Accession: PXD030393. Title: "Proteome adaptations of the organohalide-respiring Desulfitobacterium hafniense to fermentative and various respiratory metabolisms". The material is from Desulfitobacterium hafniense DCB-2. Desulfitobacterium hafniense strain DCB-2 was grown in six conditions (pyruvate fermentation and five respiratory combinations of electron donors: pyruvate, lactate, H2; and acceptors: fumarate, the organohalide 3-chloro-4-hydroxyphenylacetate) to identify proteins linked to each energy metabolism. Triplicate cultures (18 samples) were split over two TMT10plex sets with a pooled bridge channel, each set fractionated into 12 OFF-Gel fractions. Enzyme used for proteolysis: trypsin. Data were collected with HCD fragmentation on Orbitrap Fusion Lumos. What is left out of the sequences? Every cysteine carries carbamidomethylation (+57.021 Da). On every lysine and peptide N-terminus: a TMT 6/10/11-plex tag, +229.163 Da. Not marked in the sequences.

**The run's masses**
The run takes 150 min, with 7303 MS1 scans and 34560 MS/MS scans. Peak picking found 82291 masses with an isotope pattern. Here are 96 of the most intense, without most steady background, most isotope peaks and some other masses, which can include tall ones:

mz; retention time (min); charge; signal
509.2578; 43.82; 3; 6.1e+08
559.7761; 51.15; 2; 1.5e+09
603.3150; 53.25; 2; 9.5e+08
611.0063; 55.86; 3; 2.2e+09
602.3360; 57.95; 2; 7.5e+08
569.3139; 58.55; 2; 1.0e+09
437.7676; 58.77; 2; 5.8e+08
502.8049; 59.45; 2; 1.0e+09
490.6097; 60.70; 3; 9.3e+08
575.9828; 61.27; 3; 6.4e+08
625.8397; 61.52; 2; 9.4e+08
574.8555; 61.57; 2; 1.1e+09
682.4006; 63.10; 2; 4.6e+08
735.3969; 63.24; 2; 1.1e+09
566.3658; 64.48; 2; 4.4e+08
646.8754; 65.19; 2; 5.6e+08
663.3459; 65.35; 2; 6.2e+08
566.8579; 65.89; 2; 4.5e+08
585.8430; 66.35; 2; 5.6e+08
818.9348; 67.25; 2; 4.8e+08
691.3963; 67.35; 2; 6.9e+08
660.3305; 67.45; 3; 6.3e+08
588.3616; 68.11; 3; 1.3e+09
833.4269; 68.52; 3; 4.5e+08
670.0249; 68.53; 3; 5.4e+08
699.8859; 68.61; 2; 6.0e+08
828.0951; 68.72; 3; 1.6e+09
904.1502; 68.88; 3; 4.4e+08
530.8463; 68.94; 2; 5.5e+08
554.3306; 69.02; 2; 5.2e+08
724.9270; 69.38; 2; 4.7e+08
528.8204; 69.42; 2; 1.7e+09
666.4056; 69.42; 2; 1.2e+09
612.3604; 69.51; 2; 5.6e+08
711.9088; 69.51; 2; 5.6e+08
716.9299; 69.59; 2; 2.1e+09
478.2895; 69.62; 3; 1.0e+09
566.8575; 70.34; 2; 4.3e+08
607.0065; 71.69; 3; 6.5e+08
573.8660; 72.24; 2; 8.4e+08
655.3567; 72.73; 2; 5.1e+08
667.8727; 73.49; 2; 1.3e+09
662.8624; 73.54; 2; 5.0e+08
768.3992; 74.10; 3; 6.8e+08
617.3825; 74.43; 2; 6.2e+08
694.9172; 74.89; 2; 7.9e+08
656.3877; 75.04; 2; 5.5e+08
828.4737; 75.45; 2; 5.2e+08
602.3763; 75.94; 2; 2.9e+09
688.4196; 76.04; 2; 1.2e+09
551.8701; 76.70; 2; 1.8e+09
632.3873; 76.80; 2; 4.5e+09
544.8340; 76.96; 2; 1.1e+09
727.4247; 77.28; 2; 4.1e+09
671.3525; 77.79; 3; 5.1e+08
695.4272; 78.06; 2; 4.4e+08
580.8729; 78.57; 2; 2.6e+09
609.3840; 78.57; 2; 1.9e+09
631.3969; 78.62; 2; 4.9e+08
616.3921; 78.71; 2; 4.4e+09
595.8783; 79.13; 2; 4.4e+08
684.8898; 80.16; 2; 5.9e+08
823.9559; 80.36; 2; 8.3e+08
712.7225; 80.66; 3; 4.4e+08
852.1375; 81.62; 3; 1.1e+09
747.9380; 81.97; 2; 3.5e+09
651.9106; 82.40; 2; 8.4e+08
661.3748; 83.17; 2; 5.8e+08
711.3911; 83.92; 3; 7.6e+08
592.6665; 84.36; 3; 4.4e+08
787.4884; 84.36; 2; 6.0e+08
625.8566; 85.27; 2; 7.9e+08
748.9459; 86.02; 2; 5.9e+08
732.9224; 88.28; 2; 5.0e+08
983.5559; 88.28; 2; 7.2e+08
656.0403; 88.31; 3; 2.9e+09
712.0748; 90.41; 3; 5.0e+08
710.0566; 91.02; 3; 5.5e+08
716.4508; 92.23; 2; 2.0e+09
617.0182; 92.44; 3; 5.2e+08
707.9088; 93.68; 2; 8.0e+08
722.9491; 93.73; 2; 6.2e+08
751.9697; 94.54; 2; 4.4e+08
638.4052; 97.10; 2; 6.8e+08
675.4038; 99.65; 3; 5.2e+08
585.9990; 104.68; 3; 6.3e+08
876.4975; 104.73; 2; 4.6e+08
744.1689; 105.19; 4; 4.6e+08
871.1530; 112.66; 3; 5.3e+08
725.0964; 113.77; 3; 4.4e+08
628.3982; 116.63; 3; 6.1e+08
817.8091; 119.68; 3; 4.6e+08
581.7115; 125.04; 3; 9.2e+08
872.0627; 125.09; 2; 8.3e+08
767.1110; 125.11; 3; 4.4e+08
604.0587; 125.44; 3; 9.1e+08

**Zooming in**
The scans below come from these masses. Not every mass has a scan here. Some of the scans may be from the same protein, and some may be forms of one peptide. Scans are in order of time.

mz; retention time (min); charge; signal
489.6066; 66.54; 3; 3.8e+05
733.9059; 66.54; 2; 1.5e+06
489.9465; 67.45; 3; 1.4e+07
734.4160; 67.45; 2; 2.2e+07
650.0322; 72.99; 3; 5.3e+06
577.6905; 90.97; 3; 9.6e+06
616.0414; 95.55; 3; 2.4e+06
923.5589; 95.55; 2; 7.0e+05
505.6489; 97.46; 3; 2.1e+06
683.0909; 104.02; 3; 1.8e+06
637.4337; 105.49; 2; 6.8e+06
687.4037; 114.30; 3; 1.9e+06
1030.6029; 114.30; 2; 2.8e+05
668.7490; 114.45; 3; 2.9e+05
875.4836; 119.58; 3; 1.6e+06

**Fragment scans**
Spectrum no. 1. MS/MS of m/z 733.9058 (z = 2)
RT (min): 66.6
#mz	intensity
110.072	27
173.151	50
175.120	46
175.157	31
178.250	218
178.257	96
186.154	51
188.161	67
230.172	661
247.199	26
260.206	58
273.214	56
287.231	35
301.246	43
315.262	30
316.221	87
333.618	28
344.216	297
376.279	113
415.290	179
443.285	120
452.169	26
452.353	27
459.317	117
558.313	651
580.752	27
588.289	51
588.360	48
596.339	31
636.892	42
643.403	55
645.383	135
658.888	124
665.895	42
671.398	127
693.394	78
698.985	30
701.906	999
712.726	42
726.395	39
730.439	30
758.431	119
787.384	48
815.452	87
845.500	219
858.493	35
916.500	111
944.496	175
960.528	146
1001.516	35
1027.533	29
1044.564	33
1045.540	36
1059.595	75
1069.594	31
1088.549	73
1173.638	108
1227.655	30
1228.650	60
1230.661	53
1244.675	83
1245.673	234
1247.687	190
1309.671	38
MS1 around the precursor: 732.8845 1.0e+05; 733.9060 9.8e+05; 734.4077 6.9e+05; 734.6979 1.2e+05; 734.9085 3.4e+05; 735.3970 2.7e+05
Rank 1: NVDISGEM(ox)K (very strong)
Fragment annotation: 230.172 intact tag; 316.221 a1; 344.216 b1; 376.279 y1; 415.290 a2; 443.285 b2; 459.317 y2-CH4SO; 558.313 b3; 588.360 y3-CH4SO; 643.403 a4; 645.383 y4-CH4SO; 671.398 b4; 701.906 p-CH4SO++; 730.439 a5; 758.431 b5; 815.452 b6; 845.500 y6-CH4SO; 916.500 a7; 944.496 b7; 960.528 y7-CH4SO; 1027.533 b8-CH4SO; 1059.595 y8-CH4SO

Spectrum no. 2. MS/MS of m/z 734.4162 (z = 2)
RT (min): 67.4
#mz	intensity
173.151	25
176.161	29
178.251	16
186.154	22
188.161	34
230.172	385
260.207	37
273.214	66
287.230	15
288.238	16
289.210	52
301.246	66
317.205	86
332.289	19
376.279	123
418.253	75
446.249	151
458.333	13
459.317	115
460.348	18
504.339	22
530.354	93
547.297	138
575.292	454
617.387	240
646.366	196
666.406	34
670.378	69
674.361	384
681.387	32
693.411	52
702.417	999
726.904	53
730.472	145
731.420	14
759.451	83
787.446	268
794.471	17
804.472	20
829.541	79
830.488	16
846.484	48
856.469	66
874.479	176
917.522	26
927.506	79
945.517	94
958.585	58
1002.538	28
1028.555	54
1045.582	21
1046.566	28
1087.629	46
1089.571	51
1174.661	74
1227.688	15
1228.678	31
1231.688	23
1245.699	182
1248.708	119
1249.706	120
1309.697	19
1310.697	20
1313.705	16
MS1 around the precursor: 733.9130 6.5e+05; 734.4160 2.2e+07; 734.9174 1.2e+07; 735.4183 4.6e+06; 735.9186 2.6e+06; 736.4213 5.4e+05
Rank 1: SEEVISAM(ox)K (very strong)
Fragment annotation: 230.172 intact tag; 289.210 a1; 317.205 b1; 376.279 y1; 418.253 a2; 446.249 b2; 459.317 y2-CH4SO; 530.354 y3-CH4SO; 547.297 a3; 575.292 b3; 617.387 y4-CH4SO; 646.366 a4; 674.361 b4; 681.387 y4; 702.417 p-CH4SO++; 730.472 y5-CH4SO; 759.451 a5; 787.446 b5; 794.471 y5; 829.541 y6-CH4SO; 846.484 a6; 856.469 b6-H2O; 874.479 b6; 917.522 a7; 927.506 b7-H2O; 945.517 b7; 958.585 y7-CH4SO; 1028.555 b8-CH4SO; 1087.629 y8-CH4SO

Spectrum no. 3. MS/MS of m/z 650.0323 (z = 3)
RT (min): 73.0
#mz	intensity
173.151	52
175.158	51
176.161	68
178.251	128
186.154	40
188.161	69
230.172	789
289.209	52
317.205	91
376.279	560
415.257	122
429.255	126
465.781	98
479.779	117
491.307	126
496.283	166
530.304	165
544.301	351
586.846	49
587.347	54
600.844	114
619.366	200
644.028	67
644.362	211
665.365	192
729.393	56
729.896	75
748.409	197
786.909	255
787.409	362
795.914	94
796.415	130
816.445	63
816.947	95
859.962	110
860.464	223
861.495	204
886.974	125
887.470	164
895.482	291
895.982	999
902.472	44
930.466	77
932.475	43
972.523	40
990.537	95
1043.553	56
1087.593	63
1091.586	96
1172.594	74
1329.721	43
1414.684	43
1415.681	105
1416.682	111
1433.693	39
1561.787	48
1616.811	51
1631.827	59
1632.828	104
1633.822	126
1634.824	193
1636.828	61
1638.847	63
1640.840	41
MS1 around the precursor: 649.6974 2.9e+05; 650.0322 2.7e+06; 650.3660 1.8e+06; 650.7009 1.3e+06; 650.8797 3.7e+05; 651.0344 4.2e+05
Rank 1: unidentified

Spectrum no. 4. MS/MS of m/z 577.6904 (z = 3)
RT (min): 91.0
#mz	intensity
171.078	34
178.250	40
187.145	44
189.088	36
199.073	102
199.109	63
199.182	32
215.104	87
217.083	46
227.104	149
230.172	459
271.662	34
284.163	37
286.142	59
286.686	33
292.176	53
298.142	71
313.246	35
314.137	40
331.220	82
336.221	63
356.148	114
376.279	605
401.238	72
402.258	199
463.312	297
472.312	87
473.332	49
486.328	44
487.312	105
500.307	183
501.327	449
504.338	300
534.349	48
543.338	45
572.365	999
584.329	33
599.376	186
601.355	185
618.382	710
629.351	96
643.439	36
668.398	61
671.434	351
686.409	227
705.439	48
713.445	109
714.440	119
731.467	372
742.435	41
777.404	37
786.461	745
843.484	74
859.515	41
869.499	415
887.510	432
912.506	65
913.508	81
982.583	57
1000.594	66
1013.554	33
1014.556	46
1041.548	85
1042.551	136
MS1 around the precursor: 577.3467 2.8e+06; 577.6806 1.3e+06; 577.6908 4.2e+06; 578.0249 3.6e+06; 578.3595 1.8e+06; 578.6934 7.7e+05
Rank 1: TAVAVDTIINQK (very strong)
Fragment annotation: 189.088 internal DT-CO; 199.073 internal DT-H2O; 215.104 internal VD; 217.083 internal DT; 230.172 intact tag; 286.142 internal AVD; 331.220 b1; 376.279 y1; 402.258 b2; 473.332 a3; 486.328 y2-H2O; 487.312 y2-NH3; 501.327 b3; 504.338 y2; 572.365 b4; 601.355 y3-NH3; 618.382 y3; 643.439 a5; 671.434 b5; 714.440 y4-NH3; 731.467 y4; 786.461 b6; 859.515 a7; 869.499 b7-H2O; 887.510 b7; 982.583 b8-H2O; 1000.594 b8
Probable co-eluting peptide: GNVVSPEEIISK (3+, m/z 577.35): 401.238 b2; 463.312 y2; 500.307 b3; 599.376 b4; 686.409 b5; 912.506 b7; 1041.548 b8

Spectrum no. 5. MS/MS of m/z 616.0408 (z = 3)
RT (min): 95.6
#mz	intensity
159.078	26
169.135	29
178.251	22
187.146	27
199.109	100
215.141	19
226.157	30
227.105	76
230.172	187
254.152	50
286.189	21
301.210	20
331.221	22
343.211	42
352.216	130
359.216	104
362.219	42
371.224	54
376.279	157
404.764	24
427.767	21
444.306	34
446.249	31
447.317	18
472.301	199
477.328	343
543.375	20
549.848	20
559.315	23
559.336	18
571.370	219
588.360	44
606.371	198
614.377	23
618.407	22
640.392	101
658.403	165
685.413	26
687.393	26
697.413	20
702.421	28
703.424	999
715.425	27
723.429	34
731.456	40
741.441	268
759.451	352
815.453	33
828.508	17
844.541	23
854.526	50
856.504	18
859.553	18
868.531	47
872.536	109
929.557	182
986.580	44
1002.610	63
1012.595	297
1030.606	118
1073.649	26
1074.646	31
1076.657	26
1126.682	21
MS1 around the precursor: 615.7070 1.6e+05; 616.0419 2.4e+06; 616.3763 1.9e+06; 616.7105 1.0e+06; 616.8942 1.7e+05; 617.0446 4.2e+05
Rank 1: EIVSTLGTIPETK (very strong)
Fragment annotation: 159.078 internal GT; 187.146 internal TL-CO; 199.109 internal PE-CO; 215.141 internal TL; 227.105 internal PE; 230.172 intact tag; 331.221 a1; 343.211 y4-H2O++; 352.216 y4++; 359.216 b1; 376.279 y1; 444.306 a2; 472.301 b2; 477.328 y2; 543.375 a3; 571.370 b3; 588.360 y3-H2O; 606.371 y3; 640.392 b4-H2O; 658.403 b4; 685.413 y4-H2O; 703.424 y4; 731.456 a5; 741.441 b5-H2O; 759.451 b5; 844.541 a6; 854.526 b6-H2O; 872.536 b6; 929.557 b7; 1002.610 a8; 1012.595 b8-H2O; 1030.606 b8

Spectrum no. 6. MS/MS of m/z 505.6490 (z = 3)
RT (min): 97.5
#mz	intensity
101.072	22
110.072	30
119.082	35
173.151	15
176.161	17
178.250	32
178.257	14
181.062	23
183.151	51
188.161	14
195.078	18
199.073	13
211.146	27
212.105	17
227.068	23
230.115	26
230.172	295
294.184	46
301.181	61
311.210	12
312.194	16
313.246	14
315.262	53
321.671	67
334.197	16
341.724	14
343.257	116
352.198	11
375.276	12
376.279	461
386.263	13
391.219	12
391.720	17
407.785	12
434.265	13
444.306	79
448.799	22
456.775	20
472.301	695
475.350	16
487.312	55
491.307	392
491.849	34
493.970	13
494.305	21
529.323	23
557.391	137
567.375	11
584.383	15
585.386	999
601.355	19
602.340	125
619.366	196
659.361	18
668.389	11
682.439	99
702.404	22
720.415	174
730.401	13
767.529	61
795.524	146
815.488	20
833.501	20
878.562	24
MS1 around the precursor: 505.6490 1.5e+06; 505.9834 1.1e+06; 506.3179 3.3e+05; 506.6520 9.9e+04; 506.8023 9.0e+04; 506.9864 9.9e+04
Rank 1: LELPLTQDK (very strong)
Fragment annotation: 101.072 Imm-Q; 183.151 internal LP-CO; 211.146 internal LP; 212.105 internal TQ-H2O; 230.115 internal TQ; 230.172 intact tag; 294.184 internal PLT-H2O; 301.181 y3-H2O++; 312.194 internal PLT; 315.262 a1; 343.257 b1; 352.198 y4-NH3++; 376.279 y1; 444.306 a2; 456.775 y6-H2O++; 472.301 b2; 491.307 y2; 557.391 a3; 567.375 b3-H2O; 585.386 b3; 601.355 y3-H2O; 602.340 y3-NH3; 619.366 y3; 682.439 b4; 702.404 y4-H2O; 720.415 y4; 767.529 a5; 795.524 b5; 815.488 y5-H2O; 833.501 y5; 878.562 b6-H2O

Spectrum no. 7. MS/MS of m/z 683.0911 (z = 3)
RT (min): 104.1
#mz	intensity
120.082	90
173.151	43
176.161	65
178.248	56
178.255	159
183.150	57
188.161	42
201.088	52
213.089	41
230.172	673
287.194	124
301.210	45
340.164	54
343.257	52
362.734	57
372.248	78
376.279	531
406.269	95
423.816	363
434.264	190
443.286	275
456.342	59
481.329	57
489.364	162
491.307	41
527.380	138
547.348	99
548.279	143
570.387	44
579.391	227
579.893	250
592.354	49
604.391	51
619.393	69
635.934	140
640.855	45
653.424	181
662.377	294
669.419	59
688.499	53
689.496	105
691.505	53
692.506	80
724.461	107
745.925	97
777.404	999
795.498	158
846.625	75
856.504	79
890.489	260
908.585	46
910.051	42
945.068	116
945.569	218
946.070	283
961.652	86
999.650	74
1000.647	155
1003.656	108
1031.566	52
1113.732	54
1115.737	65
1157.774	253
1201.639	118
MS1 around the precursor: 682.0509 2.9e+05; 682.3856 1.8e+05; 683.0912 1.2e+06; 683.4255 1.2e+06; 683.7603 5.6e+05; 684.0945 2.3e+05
Rank 1: GFLDDIPVDKIK (very strong)
Fragment annotation: 120.082 Imm-F; 230.172 intact tag; 287.194 b1; 376.279 y1; 406.269 a2; 423.816 y3++; 434.264 b2; 481.329 y4++; 489.364 y2; 547.348 b3; 570.387 y6-H2O++; 579.391 y6++; 579.893 y6++ M+1; 635.934 y7++; 662.377 b4; 669.419 internal PVDK; 777.404 b5; 846.625 y3; 890.489 b6; 961.652 y4; 1157.774 y6; 1201.639 b9

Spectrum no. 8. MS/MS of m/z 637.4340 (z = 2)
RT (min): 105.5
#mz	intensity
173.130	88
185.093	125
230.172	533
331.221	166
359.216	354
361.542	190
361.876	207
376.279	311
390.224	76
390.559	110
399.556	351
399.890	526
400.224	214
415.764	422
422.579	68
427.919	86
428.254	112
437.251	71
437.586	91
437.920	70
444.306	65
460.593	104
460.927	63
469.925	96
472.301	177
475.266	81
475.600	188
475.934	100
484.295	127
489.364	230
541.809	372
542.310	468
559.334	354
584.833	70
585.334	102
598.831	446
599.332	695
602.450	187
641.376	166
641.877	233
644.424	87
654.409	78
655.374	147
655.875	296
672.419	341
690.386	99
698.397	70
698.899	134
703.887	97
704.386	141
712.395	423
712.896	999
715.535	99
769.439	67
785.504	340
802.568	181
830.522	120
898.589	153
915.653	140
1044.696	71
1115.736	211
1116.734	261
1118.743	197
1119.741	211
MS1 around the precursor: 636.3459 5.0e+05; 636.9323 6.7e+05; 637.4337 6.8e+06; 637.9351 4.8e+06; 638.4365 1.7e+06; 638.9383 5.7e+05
Rank 1: ELSLLLK (strong)
Fragment annotation: 230.172 intact tag; 331.221 a1; 359.216 b1; 376.279 y1; 444.306 a2; 472.301 b2; 489.364 y2; 559.334 b3; 602.450 y3; 644.424 a4; 654.409 b4-H2O; 672.419 b4; 715.535 y4; 785.504 b5; 802.568 y5; 898.589 b6; 915.653 y6

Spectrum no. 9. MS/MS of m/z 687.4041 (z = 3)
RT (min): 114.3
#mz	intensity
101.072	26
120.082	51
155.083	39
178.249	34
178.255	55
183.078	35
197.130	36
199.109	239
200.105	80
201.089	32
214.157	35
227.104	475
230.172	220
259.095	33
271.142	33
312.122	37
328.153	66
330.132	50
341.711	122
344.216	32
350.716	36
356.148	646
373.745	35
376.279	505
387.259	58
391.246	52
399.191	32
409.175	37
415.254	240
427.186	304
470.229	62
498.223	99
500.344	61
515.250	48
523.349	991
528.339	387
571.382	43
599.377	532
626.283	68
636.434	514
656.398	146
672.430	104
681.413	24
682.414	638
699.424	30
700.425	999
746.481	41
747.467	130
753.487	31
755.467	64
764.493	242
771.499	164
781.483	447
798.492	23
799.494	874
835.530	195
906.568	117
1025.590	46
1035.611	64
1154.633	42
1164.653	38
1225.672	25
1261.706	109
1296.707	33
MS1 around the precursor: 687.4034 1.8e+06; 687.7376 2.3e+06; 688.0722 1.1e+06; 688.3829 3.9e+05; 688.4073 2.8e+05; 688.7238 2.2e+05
Rank 1: GGALATVPEEAAQLFK (very strong)
Fragment annotation: 101.072 Imm-Q; 120.082 Imm-F; 183.078 internal EA-H2O; 197.130 internal VP; 199.109 internal PE-CO; 200.105 internal AQ; 201.089 internal EA; 227.104 internal PE; 230.172 intact tag; 259.095 internal EE; 271.142 internal AAQ; 312.122 internal EEA-H2O; 330.132 internal EEA; 344.216 b2; 356.148 internal PEE; 376.279 y1; 387.259 a3; 415.254 b3; 427.186 internal PEEA; 498.223 internal PEEAA; 500.344 a4; 523.349 y2; 528.339 b4; 571.382 a5; 599.377 b5; 626.283 internal PEEAAQ; 636.434 y3; 672.430 a6; 682.414 b6-H2O; 700.425 b6; 746.481 y4-H2O; 747.467 y4-NH3; 764.493 y4; 771.499 a7; 781.483 b7-H2O; 799.494 b7; 835.530 y5; 906.568 y6; 1025.590 b9; 1035.611 y7; 1154.633 b10; 1164.653 y8; 1225.672 b11; 1261.706 y9; 1296.707 b12

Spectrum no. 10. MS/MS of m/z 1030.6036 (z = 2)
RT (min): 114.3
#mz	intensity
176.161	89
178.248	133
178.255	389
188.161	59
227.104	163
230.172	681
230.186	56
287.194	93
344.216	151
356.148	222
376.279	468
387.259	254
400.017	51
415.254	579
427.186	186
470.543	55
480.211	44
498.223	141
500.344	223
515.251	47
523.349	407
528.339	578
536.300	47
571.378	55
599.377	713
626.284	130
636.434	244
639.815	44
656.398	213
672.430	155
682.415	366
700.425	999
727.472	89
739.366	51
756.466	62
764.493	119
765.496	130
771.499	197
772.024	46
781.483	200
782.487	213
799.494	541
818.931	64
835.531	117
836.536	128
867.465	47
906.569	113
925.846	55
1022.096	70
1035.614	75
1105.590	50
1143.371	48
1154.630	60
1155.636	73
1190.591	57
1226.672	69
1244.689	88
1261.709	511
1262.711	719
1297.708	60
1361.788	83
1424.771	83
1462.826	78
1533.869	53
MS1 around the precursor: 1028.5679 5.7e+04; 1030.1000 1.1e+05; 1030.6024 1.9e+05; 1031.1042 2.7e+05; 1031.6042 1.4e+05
Same neutral mass as scan 9, in a different charge state and at about the same time. Shared peaks include that scan's y1, y2, y3, y4, y5, y6, y7 and y9.
Rank 1: GGALATVPEEAAQLFK (very strong)
Fragment annotation: 227.104 internal PE; 230.172 intact tag; 287.194 b1; 344.216 b2; 356.148 internal PEE; 376.279 y1; 387.259 a3; 415.254 b3; 427.186 internal PEEA; 498.223 internal PEEAA; 500.344 a4; 523.349 y2; 528.339 b4; 571.378 a5; 599.377 b5; 626.284 internal PEEAAQ; 636.434 y3; 672.430 a6; 682.415 b6-H2O; 700.425 b6; 764.493 y4; 771.499 a7; 781.483 b7-H2O; 799.494 b7; 835.531 y5; 906.569 y6; 1022.096 p-NH3++; 1035.614 y7; 1154.630 b10; 1155.636 b10 M+1; 1244.689 y9-NH3; 1261.709 y9; 1262.711 y9 M+1; 1424.771 b13

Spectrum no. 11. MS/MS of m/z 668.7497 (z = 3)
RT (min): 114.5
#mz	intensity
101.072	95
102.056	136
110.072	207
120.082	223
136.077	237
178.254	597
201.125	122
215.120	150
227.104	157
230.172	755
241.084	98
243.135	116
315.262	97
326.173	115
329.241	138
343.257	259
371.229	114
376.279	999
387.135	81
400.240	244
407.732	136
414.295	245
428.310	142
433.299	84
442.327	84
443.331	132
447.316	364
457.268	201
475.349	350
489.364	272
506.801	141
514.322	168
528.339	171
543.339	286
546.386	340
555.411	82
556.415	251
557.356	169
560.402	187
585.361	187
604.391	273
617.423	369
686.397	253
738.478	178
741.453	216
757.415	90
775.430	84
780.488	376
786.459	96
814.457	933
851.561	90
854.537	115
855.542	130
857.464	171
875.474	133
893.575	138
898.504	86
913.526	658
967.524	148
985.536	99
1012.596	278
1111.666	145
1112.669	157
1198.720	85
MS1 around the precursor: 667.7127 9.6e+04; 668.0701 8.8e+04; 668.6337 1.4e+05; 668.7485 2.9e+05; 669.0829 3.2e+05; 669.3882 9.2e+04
Rank 1: VVEEQVVVLYAAVK (very strong)
Fragment annotation: 101.072 Imm-Q; 102.056 Imm-E; 136.077 Imm-Y; 230.172 intact tag; 329.241 b1; 376.279 y1; 428.310 b2; 475.349 y2; 546.386 y3; 557.356 b3; 617.423 y4; 686.397 b4; 780.488 y5; 786.459 a5; 814.457 b5; 893.575 y6; 913.526 b6; 1012.596 b7; 1111.666 b8; 1112.669 b8 M+1

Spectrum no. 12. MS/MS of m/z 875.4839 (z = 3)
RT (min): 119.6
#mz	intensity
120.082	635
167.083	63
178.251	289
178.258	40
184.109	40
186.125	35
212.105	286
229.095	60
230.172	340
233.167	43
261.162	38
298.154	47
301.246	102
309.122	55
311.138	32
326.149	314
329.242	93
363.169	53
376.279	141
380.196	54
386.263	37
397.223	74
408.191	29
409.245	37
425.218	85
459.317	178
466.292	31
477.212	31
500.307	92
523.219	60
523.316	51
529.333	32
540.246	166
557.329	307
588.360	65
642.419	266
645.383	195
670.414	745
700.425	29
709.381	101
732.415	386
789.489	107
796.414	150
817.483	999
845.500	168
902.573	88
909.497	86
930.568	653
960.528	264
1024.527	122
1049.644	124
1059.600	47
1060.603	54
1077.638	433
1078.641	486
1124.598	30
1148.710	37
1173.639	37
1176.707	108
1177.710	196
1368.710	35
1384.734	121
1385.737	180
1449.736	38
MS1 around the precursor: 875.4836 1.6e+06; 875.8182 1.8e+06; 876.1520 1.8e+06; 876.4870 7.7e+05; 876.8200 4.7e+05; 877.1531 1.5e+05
Rank 1: VGNGIFLFVPNNVDISGEM(ox)K (very strong)
Fragment annotation: 120.082 Imm-F; 184.109 internal PN-CO; 212.105 internal PN; 229.095 internal NN; 230.172 intact tag; 233.167 internal IF-CO; 261.162 internal IF; 301.246 a1; 326.149 internal PNN; 329.242 b1; 376.279 y1; 386.263 b2; 425.218 internal VPNN; 459.317 y2-CH4SO; 500.307 b3; 523.316 y2; 529.333 a4; 540.246 internal PNNVD; 557.329 b4; 588.360 y3-CH4SO; 642.419 a5; 645.383 y4-CH4SO; 670.414 b5; 709.381 y4; 732.415 y5-CH4SO; 789.489 a6; 796.414 y5; 817.483 b6; 845.500 y6-CH4SO; 902.573 a7; 909.497 y6; 930.568 b7; 960.528 y7-CH4SO; 1024.527 y7; 1049.644 a8; 1059.600 y8-CH4SO; 1060.603 b8-NH3; 1077.638 b8; 1078.641 b8 M+1; 1148.710 a9; 1173.639 y9-CH4SO; 1176.707 b9; 1384.734 y11-CH4SO; 1385.737 y11-CH4SO M+1

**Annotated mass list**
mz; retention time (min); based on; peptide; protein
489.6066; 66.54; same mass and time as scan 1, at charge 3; NVDISGEM(ox)K; sepF
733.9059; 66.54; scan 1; NVDISGEM(ox)K; sepF
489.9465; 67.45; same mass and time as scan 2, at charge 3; SEEVISAM(ox)K; Hydro-lyase, Fe-S type, tartrate/fumarate subfamily, beta subunit (B8FVJ9)
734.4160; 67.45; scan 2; SEEVISAM(ox)K; Hydro-lyase, Fe-S type, tartrate/fumarate subfamily, beta subunit (B8FVJ9)
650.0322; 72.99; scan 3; unknown; -
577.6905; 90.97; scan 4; TAVAVDTIINQK; atpA
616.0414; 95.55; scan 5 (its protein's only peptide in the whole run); EIVSTLGTIPETK; Uncharacterized protein (B8FUI4) (rests on one peptide)
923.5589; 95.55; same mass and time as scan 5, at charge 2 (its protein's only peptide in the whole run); EIVSTLGTIPETK; Uncharacterized protein (B8FUI4) (rests on one peptide)
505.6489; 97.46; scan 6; LELPLTQDK; Hydro-lyase, Fe-S type, tartrate/fumarate subfamily, beta subunit (B8FVJ9)
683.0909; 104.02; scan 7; GFLDDIPVDKIK; atpA
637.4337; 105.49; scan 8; ELSLLLK; atpA
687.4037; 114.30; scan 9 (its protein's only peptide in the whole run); GGALATVPEEAAQLFK; Aldo/keto reductase (B8FVA5) (rests on one peptide)
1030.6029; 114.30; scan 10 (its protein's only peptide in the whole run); GGALATVPEEAAQLFK; Aldo/keto reductase (B8FVA5) (rests on one peptide)
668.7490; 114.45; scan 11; VVEEQVVVLYAAVK; atpA
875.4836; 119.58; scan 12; VGNGIFLFVPNNVDISGEM(ox)K; sepF

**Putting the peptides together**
- Scans 1 and 12: 2 peptides of Cell division protein SepF (sepF, Q24TG6). These scans cover residues 118-137 of its 151 residues.
- Scans 2 and 6: 2 peptides of Hydro-lyase, Fe-S type, tartrate/fumarate subfamily, beta subunit (Dhaf_4396, B8FVJ9). These scans cover residues 7-15 and 108-116 of its 185 residues.
- Scans 4, 7, 8 and 11: 4 peptides of ATP synthase subunit alpha (atpA, B8FZ36). These scans cover residues 176-187, 272-278 and 429-454 of its 502 residues.